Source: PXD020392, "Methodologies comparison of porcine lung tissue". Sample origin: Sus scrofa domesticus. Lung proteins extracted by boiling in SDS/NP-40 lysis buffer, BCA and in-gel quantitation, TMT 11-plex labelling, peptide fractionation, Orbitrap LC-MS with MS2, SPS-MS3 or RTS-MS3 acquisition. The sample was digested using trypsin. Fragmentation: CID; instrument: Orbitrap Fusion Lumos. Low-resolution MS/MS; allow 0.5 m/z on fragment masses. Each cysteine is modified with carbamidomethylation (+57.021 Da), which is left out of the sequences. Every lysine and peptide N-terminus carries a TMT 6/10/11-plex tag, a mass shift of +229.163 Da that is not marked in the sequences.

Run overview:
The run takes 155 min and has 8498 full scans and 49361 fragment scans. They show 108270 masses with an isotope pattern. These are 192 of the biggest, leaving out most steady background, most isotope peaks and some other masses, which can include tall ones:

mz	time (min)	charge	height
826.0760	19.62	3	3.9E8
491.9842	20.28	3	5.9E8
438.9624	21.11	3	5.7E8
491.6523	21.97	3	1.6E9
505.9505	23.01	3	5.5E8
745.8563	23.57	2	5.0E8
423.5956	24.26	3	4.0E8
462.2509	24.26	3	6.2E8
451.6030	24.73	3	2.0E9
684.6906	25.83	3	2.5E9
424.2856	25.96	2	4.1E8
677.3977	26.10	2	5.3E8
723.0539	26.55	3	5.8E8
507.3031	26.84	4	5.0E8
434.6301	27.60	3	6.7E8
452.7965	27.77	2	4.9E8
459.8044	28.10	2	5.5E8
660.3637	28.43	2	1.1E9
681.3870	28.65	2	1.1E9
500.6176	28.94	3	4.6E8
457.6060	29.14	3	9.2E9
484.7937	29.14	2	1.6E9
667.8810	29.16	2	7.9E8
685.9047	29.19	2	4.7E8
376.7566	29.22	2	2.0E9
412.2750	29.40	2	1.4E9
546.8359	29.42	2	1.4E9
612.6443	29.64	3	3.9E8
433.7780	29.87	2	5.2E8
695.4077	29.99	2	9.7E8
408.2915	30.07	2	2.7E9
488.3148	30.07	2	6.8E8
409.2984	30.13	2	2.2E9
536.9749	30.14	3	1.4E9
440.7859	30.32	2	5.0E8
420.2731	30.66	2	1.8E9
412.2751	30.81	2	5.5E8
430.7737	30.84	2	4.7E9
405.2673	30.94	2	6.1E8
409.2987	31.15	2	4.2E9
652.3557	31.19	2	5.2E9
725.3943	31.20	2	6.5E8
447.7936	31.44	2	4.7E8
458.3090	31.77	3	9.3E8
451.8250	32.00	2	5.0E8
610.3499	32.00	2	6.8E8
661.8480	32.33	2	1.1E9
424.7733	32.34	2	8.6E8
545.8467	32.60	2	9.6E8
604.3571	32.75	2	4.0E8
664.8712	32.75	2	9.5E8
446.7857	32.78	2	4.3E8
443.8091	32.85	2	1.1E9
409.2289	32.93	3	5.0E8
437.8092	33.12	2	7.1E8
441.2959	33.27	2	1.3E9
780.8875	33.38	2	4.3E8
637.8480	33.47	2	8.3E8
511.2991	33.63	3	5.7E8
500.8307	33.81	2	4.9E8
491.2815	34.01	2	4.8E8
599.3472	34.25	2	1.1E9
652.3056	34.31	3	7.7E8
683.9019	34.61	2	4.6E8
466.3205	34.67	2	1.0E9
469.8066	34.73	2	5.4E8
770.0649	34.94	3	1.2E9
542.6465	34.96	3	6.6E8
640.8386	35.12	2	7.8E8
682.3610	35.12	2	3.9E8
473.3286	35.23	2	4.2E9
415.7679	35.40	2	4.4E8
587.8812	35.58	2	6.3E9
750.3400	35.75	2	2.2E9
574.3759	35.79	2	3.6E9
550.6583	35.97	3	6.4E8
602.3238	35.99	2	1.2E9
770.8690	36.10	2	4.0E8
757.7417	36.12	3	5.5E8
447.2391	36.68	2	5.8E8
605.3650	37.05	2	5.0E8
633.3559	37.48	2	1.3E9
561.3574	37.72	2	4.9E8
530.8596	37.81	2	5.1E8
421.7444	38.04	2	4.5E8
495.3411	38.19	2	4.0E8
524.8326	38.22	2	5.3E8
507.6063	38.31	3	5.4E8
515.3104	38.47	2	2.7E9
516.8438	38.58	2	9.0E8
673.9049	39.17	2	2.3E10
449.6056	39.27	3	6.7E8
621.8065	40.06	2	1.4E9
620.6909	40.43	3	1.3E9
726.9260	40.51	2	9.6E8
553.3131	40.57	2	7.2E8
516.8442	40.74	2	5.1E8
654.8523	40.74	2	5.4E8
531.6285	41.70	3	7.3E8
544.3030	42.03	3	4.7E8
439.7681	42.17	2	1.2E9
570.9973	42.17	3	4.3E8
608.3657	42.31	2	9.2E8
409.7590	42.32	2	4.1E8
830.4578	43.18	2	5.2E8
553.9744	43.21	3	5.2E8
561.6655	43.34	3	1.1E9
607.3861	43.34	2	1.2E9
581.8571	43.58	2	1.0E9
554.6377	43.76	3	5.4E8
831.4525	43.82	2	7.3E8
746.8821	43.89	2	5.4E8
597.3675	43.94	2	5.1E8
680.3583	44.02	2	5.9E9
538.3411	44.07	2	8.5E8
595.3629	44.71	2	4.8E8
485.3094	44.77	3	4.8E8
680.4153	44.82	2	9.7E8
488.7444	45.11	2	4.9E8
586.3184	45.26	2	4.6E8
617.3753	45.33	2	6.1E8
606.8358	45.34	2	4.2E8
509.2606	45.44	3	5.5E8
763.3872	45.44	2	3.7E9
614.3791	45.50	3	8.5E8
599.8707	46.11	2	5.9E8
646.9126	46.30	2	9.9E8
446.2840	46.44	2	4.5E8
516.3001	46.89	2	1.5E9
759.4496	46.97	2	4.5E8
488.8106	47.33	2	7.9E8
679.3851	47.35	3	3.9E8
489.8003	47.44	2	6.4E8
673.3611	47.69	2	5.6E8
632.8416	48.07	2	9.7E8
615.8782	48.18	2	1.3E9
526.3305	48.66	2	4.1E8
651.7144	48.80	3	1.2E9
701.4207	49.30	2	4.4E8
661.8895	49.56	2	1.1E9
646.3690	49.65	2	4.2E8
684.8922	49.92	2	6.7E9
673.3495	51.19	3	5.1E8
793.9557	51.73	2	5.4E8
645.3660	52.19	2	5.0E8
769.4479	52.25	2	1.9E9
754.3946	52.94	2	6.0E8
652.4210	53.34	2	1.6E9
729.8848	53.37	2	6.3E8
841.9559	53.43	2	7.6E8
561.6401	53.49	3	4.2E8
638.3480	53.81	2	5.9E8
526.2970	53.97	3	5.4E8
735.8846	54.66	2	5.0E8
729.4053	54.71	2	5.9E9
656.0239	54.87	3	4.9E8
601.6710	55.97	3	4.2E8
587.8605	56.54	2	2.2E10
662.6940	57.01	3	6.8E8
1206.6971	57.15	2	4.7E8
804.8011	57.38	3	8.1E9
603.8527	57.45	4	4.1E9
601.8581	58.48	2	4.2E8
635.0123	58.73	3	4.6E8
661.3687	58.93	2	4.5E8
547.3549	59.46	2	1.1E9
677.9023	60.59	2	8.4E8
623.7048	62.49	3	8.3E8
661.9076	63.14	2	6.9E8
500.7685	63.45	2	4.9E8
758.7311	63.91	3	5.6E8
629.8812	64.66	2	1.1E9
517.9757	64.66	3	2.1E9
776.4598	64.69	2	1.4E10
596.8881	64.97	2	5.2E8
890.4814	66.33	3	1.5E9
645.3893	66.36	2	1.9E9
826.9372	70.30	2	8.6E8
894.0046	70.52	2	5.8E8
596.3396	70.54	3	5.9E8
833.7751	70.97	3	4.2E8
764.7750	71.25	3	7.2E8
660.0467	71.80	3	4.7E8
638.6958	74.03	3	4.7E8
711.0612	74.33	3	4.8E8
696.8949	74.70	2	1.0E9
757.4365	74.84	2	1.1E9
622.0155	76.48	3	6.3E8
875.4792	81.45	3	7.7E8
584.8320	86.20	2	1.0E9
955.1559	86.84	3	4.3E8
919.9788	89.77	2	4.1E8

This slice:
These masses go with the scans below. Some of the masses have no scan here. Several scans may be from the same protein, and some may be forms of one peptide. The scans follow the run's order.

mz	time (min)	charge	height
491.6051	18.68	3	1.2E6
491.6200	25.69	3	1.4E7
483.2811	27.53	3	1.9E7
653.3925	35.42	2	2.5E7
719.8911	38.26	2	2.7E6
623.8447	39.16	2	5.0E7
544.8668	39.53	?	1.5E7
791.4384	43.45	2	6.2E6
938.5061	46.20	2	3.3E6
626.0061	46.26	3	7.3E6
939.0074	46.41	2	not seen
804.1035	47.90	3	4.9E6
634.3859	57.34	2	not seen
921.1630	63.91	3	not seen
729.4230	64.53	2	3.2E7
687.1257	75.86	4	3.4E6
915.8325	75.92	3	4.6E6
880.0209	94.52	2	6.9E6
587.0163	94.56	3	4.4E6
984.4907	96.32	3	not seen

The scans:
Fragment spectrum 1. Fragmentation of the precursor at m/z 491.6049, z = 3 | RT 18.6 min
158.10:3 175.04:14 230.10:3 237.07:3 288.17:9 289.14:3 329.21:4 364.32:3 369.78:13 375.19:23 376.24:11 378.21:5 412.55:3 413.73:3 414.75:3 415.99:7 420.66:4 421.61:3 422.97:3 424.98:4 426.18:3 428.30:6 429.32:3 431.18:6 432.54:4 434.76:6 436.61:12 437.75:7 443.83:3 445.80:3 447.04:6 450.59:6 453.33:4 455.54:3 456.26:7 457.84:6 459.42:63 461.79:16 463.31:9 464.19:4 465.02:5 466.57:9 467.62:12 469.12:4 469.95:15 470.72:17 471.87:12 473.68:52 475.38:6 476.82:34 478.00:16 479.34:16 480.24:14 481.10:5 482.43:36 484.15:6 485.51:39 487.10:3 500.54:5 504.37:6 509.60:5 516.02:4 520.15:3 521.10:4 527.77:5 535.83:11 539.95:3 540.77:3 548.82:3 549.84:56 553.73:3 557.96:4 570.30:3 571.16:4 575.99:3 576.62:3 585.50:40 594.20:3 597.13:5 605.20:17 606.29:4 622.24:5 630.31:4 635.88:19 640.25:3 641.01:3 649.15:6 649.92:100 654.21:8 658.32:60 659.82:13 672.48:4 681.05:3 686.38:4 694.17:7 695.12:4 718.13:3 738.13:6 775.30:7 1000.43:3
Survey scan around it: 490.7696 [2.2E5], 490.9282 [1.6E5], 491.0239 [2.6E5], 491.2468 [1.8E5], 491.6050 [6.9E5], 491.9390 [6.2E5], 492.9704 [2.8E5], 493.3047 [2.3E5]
Sequences that fit: {"SRPQGLTEAER": 0.99}
From: Nuclear factor NF-kappa-B p100 subunit (NFKB2, A0A8D0VL54)
Peak labels: {"175.04": "y1", "375.19": "y3", "605.20": "y5", "775.30": "y7", "1000.43": "y9", "570.30": "b3", "485.51": "b7 2+", "549.84": "b8 2+", "585.50": "b9 2+", "649.92": "b10 2+", "606.29": "y5 13C"}

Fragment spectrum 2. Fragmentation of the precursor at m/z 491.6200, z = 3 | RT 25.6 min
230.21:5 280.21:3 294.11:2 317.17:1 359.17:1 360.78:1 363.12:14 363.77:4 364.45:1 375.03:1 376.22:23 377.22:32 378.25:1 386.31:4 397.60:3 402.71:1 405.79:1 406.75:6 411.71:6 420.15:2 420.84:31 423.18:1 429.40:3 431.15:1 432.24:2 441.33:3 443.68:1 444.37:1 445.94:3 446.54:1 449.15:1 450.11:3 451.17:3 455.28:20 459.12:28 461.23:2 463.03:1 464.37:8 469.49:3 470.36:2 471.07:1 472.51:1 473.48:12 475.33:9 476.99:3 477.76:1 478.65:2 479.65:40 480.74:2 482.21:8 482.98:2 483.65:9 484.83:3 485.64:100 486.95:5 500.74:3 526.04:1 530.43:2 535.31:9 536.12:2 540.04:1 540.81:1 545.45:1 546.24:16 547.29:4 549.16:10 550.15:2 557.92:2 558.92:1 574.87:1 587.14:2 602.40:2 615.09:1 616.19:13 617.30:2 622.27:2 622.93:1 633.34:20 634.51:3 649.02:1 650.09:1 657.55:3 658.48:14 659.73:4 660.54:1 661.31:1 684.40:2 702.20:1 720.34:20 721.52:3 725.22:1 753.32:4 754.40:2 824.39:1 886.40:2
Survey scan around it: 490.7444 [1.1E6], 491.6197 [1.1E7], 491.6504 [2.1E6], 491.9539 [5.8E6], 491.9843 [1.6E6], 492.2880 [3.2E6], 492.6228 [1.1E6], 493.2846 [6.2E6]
Sequences that fit: {"EISGHSSGIK": 0.99}
From: Serine-threonine kinase receptor-associated protein (STRAP, A0A8D2C8Q0)
Peak labels: {"376.22": "y1", "546.24": "y3", "633.34": "y4", "720.34": "y5", "429.40": "y6 2+", "616.19": "b4", "753.32": "b5", "377.22": "b5 2+", "420.84": "b6 2+", "549.16": "b9 2+", "455.28": "b7-H2O 2+", "483.65": "b8-H2O 2+", "485.64": "prec-H2O 3+", "547.29": "y3 13C", "617.30": "b4 13C", "634.51": "y4 13C", "721.52": "y5 13C", "754.40": "b5 13C"}

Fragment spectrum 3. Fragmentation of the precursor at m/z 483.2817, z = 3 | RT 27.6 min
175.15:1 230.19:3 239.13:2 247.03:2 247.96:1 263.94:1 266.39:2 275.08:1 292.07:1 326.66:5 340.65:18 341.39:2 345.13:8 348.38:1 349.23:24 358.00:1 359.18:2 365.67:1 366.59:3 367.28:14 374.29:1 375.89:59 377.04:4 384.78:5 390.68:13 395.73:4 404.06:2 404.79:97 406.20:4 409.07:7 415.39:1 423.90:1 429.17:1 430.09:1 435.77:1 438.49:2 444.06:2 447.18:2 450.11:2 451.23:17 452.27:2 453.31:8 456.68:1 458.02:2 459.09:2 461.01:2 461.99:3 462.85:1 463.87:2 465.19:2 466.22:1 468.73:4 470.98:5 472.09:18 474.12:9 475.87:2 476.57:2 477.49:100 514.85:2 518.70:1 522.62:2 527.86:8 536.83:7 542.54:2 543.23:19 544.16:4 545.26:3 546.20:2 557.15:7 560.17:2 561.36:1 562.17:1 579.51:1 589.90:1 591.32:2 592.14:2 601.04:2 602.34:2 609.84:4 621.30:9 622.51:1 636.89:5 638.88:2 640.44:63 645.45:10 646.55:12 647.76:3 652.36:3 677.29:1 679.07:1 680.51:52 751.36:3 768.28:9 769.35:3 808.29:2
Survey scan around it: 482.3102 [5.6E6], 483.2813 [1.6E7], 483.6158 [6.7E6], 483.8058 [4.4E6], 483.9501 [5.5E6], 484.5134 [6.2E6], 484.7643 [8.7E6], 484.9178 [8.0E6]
Sequences that fit: {"ELAHQYTK": 0.99}
From: ADP-ribosyl cyclase/cyclic ADP-ribose hydrolase 1 (CD38, A0A4X1V968)
Peak labels: {"640.44": "y3", "768.28": "y4", "384.78": "y4 2+", "453.31": "y5 2+", "472.09": "b2", "543.23": "b3", "680.51": "b4", "340.65": "b4 2+", "404.79": "b5 2+", "375.89": "y1 or y4-H2O 2+", "544.16": "b3 13C", "769.35": "y4 13C"}

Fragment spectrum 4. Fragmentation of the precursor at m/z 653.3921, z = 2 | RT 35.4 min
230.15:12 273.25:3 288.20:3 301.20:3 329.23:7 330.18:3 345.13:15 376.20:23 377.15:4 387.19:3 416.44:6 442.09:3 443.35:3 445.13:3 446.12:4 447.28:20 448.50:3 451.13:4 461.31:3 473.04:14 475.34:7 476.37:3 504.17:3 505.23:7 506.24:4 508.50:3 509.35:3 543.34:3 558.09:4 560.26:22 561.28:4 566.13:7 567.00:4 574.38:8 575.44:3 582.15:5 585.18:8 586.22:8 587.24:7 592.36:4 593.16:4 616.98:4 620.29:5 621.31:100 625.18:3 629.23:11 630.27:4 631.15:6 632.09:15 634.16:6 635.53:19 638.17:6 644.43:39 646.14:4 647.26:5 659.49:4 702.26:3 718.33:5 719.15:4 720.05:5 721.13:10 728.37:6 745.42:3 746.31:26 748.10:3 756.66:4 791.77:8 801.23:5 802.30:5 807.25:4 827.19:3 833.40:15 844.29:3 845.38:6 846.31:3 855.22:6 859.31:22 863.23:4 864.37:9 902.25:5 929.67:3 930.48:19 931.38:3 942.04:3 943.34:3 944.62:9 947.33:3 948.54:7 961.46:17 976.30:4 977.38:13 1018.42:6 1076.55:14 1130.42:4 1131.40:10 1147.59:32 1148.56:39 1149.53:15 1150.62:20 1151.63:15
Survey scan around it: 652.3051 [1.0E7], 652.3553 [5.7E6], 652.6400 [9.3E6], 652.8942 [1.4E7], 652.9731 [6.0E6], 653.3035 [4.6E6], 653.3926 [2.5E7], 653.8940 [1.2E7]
Sequences that fit: {"DQSSVLAK": 0.99}
From: Serine/arginine repetitive matrix protein 2-like (A0A480LWR6)
Peak labels: {"376.20": "y1", "447.28": "y2", "659.49": "y4", "833.40": "y6", "961.46": "y7", "345.13": "b1", "473.04": "b2", "647.26": "b4", "859.31": "b6", "930.48": "b7", "629.23": "b4-H2O", "445.13": "a2", "560.26": "y3 or b3", "746.31": "b5 or y5", "644.43": "prec-H2O 2+", "377.15": "y1 13C", "931.38": "b7 13C"}

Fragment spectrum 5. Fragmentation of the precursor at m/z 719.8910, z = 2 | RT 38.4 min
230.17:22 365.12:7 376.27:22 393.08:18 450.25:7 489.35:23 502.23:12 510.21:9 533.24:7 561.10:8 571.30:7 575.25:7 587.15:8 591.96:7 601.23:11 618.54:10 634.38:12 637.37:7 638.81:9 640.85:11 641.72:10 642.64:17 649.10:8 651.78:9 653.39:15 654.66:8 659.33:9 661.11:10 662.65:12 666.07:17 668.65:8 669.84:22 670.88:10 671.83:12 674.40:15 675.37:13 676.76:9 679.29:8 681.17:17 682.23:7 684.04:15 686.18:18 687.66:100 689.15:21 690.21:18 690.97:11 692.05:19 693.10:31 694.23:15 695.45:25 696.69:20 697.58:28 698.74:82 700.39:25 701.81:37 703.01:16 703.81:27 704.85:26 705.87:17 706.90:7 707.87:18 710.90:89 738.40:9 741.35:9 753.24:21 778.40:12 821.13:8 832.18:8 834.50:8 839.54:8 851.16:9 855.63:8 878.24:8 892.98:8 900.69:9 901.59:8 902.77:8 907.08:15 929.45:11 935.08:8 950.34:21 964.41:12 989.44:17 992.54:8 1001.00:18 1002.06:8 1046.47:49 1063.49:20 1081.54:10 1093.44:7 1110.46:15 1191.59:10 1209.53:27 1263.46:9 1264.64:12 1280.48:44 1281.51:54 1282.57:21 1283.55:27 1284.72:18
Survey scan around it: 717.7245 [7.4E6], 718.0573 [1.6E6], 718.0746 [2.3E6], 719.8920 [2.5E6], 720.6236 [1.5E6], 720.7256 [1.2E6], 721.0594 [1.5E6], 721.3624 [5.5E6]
Sequences that fit: {"YGPNCELK": 0.90}
From: EGF-like domain-containing protein (A0A8D0Y2K5)
Peak labels: {"376.27": "y1", "489.35": "y2", "618.54": "y3", "778.40": "y4", "989.44": "y6", "1046.47": "y7", "393.08": "b1", "450.25": "b2", "950.34": "b6", "1063.49": "b7", "365.12": "a1", "710.90": "prec-H2O 2+"}

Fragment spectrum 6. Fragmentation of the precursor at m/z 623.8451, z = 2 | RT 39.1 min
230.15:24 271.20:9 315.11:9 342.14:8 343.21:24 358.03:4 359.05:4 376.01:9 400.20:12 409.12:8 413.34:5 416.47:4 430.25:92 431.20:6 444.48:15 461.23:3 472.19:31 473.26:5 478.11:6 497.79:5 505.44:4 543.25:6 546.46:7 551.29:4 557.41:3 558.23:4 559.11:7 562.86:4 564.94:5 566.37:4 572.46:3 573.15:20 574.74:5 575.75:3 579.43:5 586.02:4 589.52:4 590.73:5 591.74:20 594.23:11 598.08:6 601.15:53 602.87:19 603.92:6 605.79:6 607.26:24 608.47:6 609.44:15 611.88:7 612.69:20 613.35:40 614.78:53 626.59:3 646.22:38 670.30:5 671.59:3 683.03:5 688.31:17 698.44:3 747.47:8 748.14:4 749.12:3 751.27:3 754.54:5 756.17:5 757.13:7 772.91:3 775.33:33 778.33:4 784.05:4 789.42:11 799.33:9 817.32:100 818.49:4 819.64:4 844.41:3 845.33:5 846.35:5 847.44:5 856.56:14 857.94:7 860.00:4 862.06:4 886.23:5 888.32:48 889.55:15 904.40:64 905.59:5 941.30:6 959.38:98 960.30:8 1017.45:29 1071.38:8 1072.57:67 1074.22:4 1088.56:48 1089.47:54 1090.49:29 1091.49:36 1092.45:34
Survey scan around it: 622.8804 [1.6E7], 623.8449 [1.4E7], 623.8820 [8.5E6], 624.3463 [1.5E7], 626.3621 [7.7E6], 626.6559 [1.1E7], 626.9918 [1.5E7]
Sequences that fit: {"LEESEAALR": 0.99}
From: Laminin subunit gamma-2 (LAMC2, A0A4X1TYB6)
Peak labels: {"430.25": "y4", "646.22": "y6", "775.33": "y7", "904.40": "y8", "343.21": "b1", "472.19": "b2", "601.15": "b3", "688.31": "b4", "817.32": "b5", "888.32": "b6", "959.38": "b7", "1072.57": "b8", "342.14": "y3-NH3", "670.30": "b4-H2O", "799.33": "b5-H2O", "941.30": "b7-H2O", "315.11": "a1", "573.15": "a3", "271.20": "y5-H2O 2+ or y2-NH3", "614.78": "prec-H2O 2+", "431.20": "y4 13C", "473.26": "b2 13C", "818.49": "b5 13C", "905.59": "y8 13C", "960.30": "b7 13C"}

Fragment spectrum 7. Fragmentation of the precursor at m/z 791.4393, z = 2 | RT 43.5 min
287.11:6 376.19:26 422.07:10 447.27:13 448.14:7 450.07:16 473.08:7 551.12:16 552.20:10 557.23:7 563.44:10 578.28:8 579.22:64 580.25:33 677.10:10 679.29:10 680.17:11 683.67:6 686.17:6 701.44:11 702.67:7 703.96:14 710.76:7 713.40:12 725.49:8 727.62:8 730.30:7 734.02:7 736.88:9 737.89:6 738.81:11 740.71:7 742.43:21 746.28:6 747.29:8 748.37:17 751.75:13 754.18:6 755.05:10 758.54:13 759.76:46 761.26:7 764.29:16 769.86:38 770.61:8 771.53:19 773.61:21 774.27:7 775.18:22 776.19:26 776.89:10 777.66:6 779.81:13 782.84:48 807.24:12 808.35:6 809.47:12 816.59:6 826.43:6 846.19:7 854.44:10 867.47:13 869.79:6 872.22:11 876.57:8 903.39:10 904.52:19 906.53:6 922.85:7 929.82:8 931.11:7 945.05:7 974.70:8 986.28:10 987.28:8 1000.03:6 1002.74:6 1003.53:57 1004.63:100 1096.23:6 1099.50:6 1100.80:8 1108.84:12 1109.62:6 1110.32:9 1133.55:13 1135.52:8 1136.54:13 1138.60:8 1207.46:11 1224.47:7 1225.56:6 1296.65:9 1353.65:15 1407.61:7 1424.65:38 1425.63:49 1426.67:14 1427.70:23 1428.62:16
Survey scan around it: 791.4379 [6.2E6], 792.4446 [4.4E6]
Sequences that fit: {"GYEPVQTMAK": 0.99}
From: Epidermal growth factor receptor kinase substrate 8-like protein 2 (EPS8L2, A0A5G2QJE4)
Peak labels: {"376.19": "y1", "447.27": "y2", "578.28": "y3", "679.29": "y4", "807.24": "y5", "906.53": "y6", "1003.53": "y7", "287.11": "b1", "450.07": "b2", "579.22": "b3", "775.18": "b5", "903.39": "b6", "1004.63": "b7", "1135.52": "b8", "422.07": "a2", "551.12": "a3", "747.29": "a5", "782.84": "prec-H2O 2+", "808.35": "y5 13C"}

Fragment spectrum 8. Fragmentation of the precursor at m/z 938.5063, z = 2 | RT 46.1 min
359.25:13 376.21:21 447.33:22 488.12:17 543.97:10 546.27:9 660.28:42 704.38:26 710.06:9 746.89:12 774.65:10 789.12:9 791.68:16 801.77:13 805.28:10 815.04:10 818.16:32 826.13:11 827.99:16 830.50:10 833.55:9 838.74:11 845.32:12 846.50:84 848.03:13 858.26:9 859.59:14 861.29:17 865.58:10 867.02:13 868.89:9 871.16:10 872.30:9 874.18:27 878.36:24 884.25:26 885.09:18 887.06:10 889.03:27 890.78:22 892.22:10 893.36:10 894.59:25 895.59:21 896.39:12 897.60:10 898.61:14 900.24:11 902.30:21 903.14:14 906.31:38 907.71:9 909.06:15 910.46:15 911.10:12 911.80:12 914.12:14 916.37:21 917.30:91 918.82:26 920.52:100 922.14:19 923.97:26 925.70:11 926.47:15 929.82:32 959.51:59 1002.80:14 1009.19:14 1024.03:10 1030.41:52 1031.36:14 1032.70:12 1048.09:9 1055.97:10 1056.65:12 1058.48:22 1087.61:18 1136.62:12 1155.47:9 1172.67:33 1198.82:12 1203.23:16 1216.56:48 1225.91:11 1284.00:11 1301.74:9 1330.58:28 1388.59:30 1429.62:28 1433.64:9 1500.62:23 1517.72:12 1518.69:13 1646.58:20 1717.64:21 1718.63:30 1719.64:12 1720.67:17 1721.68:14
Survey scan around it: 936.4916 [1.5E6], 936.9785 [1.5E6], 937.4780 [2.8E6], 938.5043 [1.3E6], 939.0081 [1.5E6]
Sequences that fit: {"EESENVLGENVAK": 0.99}
From: F-box only protein 7 (A0A8D1QSV4)
Peak labels: {"376.21": "y1", "447.33": "y2", "546.27": "y3", "660.28": "y4", "846.50": "y6", "959.51": "y7", "1058.48": "y8", "1172.67": "y9", "1301.74": "y10", "1388.59": "y11", "1517.72": "y12", "488.12": "b2", "704.38": "b4", "818.16": "b5", "917.30": "b6", "1030.41": "b7", "1087.61": "b8", "1216.56": "b9", "1330.58": "b10", "1429.62": "b11", "1500.62": "b12", "359.25": "b1 or y1-NH3", "929.82": "prec-H2O 2+", "1031.36": "b7 13C", "1518.69": "y12 13C"}

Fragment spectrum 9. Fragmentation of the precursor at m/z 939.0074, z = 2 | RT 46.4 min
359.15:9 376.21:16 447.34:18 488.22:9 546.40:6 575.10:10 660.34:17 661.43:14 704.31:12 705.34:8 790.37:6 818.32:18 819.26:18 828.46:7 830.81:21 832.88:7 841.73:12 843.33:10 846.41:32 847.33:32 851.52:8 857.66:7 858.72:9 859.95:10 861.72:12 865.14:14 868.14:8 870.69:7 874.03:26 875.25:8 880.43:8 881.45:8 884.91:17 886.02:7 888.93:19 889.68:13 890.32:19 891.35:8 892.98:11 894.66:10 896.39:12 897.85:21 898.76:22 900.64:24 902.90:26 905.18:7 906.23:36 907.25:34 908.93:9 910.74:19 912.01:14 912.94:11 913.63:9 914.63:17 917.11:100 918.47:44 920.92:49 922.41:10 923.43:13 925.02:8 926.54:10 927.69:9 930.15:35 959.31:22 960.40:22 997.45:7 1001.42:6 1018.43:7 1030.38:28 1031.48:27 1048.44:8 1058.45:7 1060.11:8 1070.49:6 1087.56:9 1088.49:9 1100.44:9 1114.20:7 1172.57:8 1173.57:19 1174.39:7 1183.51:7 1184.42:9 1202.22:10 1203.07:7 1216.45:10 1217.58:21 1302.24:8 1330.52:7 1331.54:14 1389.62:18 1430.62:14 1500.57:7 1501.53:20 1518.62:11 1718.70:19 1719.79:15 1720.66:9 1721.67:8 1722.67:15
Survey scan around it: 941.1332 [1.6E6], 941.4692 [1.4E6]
Sequences that fit: {"EESENVLGENVAK as its M+1 isotope": 0.85, "EESEN(+0.98)VLGENVAK": 0.10}
Deamidation and a 13C precursor both add about 1 Da.
From: F-box only protein 7 (A0A8D1QSV4)
Peak labels under the best match: {"376.21": "y1", "447.34": "y2", "546.40": "y3", "660.34": "y4", "846.41": "y6", "959.31": "y7", "1058.45": "y8", "1172.57": "y9", "488.22": "b2", "575.10": "b3", "704.31": "b4", "818.32": "b5", "917.11": "b6", "1030.38": "b7", "1087.56": "b8", "1216.45": "b9", "1330.52": "b10", "828.46": "y6-H2O", "1070.49": "b8-NH3", "790.37": "a5", "359.15": "b1 or y1-NH3", "930.15": "prec-NH3 2+"}

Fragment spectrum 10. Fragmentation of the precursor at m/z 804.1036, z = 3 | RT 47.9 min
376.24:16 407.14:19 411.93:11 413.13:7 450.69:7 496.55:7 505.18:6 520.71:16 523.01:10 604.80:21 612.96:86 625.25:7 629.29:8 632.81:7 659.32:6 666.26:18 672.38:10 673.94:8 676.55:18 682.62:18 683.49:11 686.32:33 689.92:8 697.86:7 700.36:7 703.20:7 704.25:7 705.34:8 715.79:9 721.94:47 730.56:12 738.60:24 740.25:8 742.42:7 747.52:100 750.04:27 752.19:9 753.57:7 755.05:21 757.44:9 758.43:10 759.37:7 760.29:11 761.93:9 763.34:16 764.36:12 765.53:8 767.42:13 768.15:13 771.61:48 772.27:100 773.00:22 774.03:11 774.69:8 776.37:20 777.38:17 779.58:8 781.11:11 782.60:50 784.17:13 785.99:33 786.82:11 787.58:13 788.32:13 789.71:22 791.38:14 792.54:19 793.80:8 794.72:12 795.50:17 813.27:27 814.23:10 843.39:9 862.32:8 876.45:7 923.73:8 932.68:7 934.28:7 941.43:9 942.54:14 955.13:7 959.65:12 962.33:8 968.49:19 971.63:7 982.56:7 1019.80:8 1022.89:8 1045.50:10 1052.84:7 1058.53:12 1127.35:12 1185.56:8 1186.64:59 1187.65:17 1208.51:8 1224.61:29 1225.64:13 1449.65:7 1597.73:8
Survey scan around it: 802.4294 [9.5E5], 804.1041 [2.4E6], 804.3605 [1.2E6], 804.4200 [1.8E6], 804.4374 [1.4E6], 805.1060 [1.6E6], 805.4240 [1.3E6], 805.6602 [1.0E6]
Sequences that fit: {"TNAITLGSAQPGQEPGPGEK": 0.99}
From: Ras-related protein Rab-25 (RAB25, A0A8D1TGJ8)
Peak labels: {"376.24": "y1", "505.18": "y2", "659.32": "y4", "813.27": "y6", "942.54": "y7", "1224.61": "y10", "612.96": "y10 2+", "629.29": "b4", "730.56": "b5", "843.39": "b6", "1058.53": "b9", "1186.64": "b10", "1597.73": "b14", "876.45": "b16 2+", "795.50": "y6-H2O", "814.23": "y6 13C", "1187.65": "b10 13C", "1225.64": "y10 13C"}

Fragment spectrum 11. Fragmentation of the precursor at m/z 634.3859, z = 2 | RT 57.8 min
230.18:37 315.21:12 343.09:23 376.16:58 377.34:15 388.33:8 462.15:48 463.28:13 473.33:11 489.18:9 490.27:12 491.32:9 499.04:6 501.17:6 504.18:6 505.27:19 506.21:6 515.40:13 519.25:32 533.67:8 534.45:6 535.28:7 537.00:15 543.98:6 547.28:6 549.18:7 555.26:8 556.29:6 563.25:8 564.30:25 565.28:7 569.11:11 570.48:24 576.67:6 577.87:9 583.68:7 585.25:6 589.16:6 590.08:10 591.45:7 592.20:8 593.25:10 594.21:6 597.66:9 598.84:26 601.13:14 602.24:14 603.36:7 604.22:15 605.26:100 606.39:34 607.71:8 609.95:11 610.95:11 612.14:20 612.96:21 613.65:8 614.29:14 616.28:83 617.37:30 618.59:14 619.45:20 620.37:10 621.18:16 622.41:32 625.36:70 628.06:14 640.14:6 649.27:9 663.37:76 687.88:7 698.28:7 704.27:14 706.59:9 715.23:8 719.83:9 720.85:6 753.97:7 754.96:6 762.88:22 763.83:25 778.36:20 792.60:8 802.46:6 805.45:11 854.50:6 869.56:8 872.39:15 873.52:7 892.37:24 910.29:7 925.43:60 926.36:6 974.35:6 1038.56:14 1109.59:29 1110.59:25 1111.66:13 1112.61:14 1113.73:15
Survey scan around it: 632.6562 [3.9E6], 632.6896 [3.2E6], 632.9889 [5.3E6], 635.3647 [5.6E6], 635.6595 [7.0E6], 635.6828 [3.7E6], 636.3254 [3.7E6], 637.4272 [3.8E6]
Sequences that fit: {"IFDVTSK": 0.99}
From: Vacuolar protein sorting-associated protein 41 homolog (VPS41, A0A287A2I1)
Peak labels: {"376.16": "y1", "564.30": "y3", "663.37": "y4", "778.36": "y5", "925.43": "y6", "343.09": "b1", "490.27": "b2", "605.26": "b3", "704.27": "b4", "805.45": "b5", "892.37": "b6", "547.28": "y3-NH3", "315.21": "a1", "462.15": "a2", "625.36": "prec-H2O 2+", "377.34": "y1 13C", "565.28": "y3 13C", "606.39": "b3 13C", "926.36": "y6 13C"}

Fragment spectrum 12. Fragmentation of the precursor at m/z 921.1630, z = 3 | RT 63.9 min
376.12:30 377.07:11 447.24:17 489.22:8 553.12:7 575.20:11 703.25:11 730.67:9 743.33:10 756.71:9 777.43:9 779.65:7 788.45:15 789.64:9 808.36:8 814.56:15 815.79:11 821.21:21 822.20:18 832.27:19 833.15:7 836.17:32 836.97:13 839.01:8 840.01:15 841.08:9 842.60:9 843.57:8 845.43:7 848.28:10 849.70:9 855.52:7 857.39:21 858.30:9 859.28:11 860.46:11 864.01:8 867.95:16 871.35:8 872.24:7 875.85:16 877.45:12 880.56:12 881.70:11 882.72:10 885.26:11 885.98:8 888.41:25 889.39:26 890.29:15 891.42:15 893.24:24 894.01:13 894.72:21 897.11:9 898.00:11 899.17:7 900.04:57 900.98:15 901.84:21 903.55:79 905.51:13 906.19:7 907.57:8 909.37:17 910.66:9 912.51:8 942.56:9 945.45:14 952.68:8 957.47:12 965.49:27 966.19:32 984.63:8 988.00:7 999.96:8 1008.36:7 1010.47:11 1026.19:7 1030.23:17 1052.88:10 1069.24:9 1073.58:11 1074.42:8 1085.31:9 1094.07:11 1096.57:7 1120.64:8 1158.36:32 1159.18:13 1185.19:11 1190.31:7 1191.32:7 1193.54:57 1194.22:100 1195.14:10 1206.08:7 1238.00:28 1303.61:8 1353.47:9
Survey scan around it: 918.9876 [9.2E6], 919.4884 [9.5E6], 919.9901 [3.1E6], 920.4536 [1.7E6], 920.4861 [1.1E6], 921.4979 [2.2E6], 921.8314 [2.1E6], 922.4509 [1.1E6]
Sequences that fit: {"EALSLAQM(+15.99)QEQTLQLEQQAK": 0.99}
From: ATPase family AAA domain containing 3A (ATAD3A, A0A8W4FHZ7)
Peak labels: {"376.12": "y1", "447.24": "y2", "575.20": "y3", "703.25": "y4", "832.27": "y5", "945.45": "y6", "1073.58": "y7", "910.66": "y13 2+", "743.33": "b5", "942.56": "b7", "788.45": "b12 2+", "1030.23": "b16 2+", "1094.07": "b17 2+", "1158.36": "b18 2+", "1193.54": "b19 2+", "900.04": "b14-H2O 2+", "965.49": "b15 2+ or y14-H2O 2+", "377.07": "y1 13C", "833.15": "y5 13C", "1074.42": "y7 13C"}

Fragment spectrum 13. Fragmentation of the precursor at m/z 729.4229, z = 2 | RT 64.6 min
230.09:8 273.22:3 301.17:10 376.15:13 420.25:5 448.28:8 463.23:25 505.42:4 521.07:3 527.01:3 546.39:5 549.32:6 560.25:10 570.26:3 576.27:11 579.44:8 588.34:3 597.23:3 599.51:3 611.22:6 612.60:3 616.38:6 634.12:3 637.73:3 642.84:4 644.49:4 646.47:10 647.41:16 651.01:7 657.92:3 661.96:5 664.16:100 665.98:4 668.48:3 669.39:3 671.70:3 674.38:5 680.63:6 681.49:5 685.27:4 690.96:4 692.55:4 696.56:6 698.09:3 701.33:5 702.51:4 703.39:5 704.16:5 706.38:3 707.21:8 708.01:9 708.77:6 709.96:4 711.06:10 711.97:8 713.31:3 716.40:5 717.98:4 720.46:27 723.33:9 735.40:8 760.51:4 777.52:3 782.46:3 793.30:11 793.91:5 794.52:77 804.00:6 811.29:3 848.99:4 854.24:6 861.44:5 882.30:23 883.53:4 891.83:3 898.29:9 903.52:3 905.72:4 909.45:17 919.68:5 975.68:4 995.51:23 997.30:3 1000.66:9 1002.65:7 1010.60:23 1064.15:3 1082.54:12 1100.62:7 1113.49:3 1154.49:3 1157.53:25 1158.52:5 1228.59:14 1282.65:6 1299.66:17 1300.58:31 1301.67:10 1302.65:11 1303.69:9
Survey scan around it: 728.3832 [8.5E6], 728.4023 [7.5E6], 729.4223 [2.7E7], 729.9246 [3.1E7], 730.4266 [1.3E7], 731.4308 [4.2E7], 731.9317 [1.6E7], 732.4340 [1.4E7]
Sequences that fit: {"AFTDAFISK": 0.99}
From: ADP-ribosyl cyclase/cyclic ADP-ribose hydrolase 1 (CD38, A0A4X1V968)
Peak labels: {"376.15": "y1", "463.23": "y2", "576.27": "y3", "723.33": "y4", "794.52": "y5", "909.45": "y6", "1010.60": "y7", "1157.53": "y8", "579.44": "y8 2+", "301.17": "b1", "448.28": "b2", "549.32": "b3", "664.16": "b4", "735.40": "b5", "882.30": "b6", "995.51": "b7", "1082.54": "b8", "706.38": "y4-NH3", "273.22": "a1", "420.25": "a2", "720.46": "prec-H2O 2+", "1158.52": "y8 13C"}

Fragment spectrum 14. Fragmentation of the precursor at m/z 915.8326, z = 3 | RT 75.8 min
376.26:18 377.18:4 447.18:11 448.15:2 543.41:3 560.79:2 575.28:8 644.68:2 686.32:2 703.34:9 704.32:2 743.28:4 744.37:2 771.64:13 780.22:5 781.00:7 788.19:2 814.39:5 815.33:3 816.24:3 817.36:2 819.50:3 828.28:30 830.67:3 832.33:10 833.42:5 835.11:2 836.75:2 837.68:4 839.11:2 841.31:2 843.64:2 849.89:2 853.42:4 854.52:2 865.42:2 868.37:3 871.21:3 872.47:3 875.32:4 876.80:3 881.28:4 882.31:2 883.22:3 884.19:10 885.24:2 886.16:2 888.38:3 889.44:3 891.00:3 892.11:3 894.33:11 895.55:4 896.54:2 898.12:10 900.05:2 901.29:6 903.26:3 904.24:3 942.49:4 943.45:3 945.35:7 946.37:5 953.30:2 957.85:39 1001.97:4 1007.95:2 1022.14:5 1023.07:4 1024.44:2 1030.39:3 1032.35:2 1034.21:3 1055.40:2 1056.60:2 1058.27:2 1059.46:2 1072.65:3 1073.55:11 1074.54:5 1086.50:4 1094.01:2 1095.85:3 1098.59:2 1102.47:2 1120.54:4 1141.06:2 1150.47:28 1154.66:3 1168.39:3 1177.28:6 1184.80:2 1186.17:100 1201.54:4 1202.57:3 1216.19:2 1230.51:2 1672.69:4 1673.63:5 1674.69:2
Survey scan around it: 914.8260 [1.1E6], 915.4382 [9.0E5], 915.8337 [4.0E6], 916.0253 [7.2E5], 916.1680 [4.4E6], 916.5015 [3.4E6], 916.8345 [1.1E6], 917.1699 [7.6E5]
Compared with scan 12, the neutral mass is about 15.99 Da lighter. Shared peaks include that scan's b5, b7, y1, y2, y3, y4 and y5. Moved by the same mass, divided by the ion's charge: that scan's b18 2+ to 1150.47.
Sequences that fit: {"EALSLAQMQEQTLQLEQQAK": 0.99}
From: ATPase family AAA domain containing 3A (ATAD3A, A0A8W4FHZ7)
Peak labels: {"376.26": "y1", "447.18": "y2", "575.28": "y3", "703.34": "y4", "832.33": "y5", "1001.97": "y15 2+", "743.28": "b5", "942.49": "b7", "1201.54": "b9", "957.85": "b15 2+", "1150.47": "b18 2+", "686.32": "y4-NH3", "894.33": "y13-NH3 2+", "771.64": "b12-H2O 2+", "1073.55": "y7 or b8", "377.18": "y1 13C", "448.15": "y2 13C", "704.32": "y4 13C", "744.37": "b5 13C", "833.42": "y5 13C", "943.45": "b7 13C", "1202.57": "b9 13C"}

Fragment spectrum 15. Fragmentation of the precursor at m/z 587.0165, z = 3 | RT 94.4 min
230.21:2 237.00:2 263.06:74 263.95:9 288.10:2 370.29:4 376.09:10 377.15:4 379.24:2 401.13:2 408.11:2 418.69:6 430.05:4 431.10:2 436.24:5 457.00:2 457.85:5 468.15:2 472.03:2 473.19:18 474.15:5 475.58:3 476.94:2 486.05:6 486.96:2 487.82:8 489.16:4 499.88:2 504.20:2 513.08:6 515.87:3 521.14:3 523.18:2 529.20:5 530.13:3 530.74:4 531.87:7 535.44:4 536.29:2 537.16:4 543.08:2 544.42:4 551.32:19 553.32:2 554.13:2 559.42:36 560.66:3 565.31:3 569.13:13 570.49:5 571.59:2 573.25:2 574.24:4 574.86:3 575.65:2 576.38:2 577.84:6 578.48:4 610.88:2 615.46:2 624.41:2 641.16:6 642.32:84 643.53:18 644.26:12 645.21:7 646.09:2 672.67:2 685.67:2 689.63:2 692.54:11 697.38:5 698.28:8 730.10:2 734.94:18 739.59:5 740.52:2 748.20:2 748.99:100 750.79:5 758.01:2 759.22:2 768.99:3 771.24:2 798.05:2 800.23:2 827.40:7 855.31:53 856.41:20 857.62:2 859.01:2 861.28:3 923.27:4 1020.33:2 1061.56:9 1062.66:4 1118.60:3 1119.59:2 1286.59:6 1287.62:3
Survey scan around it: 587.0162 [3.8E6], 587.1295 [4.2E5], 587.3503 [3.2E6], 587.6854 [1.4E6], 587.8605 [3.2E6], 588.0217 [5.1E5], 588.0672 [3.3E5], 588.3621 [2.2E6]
Sequences that fit: {"LSVLPPPQGPAPIPF": 0.99}
From: Epidermal growth factor receptor kinase substrate 8-like protein 2 (EPS8L2, A0A5G2QJE4)
Peak labels: {"263.06": "y2", "376.09": "y3", "473.19": "y4", "698.28": "y7", "529.20": "b3", "642.32": "b4", "1061.56": "b8", "1118.60": "b9", "1286.59": "b11", "644.26": "b11 2+", "692.54": "b12 2+", "748.99": "b13 2+", "551.32": "b9-H2O 2+ or b9-NH3 2+", "559.42": "b9 2+ or y11 2+", "474.15": "y4 13C", "1062.66": "b8 13C", "1119.59": "b9 13C", "1287.62": "b11 13C"}

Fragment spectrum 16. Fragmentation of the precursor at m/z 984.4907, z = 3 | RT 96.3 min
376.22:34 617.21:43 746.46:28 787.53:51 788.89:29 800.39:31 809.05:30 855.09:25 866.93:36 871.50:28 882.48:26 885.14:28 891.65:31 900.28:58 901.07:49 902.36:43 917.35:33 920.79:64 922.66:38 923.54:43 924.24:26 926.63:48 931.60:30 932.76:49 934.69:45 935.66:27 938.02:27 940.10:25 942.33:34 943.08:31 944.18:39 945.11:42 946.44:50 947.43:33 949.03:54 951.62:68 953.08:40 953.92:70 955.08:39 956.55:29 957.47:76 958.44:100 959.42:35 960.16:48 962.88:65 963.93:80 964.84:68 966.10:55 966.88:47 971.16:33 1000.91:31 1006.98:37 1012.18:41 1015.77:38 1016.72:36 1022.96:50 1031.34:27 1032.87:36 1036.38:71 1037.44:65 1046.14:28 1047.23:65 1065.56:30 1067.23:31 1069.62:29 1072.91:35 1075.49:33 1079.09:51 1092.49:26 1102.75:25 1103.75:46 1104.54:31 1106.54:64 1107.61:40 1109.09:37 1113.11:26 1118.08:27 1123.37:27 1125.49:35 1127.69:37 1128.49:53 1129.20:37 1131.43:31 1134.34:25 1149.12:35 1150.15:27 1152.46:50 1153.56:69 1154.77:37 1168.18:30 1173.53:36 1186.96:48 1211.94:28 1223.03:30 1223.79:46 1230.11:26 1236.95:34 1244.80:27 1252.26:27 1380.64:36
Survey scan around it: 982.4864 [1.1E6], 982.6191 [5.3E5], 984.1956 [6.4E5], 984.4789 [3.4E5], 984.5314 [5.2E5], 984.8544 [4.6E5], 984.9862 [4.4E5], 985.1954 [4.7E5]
Sequences that fit: unassigned

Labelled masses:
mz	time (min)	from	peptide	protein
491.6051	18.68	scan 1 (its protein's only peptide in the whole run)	SRPQGLTEAER	NFKB2 (rests on one peptide)
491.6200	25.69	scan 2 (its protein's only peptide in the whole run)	EISGHSSGIK	STRAP (rests on one peptide)
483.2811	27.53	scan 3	ELAHQYTK	CD38
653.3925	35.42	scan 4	DQSSVLAK	Serine/arginine repetitive matrix protein 2-like (A0A480LWR6)
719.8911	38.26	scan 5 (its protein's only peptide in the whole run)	YGPNCELK	EGF-like domain-containing protein (A0A8D0Y2K5) (rests on one peptide)
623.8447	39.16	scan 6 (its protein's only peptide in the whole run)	LEESEAALR	LAMC2 (rests on one peptide)
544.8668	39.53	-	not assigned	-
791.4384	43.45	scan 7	GYEPVQTMAK	EPS8L2
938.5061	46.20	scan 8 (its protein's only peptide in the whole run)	EESENVLGENVAK	F-box only protein 7 (A0A8D1QSV4) (rests on one peptide)
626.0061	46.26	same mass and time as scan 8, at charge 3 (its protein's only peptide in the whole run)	EESENVLGENVAK	F-box only protein 7 (A0A8D1QSV4) (rests on one peptide)
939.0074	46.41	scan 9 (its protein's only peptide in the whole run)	EESENVLGENVAK as its M+1 isotope	F-box only protein 7 (A0A8D1QSV4) (rests on one peptide)
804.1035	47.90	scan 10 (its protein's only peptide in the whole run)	TNAITLGSAQPGQEPGPGEK	RAB25 (rests on one peptide)
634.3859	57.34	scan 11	IFDVTSK	VPS41
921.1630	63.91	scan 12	EALSLAQM(+15.99)QEQTLQLEQQAK	ATAD3A
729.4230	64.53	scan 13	AFTDAFISK	CD38
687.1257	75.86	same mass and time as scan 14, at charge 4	EALSLAQMQEQTLQLEQQAK	ATAD3A
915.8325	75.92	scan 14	EALSLAQMQEQTLQLEQQAK	ATAD3A
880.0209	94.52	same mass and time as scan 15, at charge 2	LSVLPPPQGPAPIPF	EPS8L2
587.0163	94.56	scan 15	LSVLPPPQGPAPIPF	EPS8L2
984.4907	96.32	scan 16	not assigned	-

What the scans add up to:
- Scans 3 and 13: 2 peptides of ADP-ribosyl cyclase/cyclic ADP-ribose hydrolase 1 (CD38, A0A4X1V968). These scans cover residues 93-101 and 135-142 of its 286 residues.
- Scans 7 and 15: 2 peptides of Epidermal growth factor receptor kinase substrate 8-like protein 2 (EPS8L2, A0A5G2QJE4). These scans cover residues 381-395 and 672-681 of its 898 residues.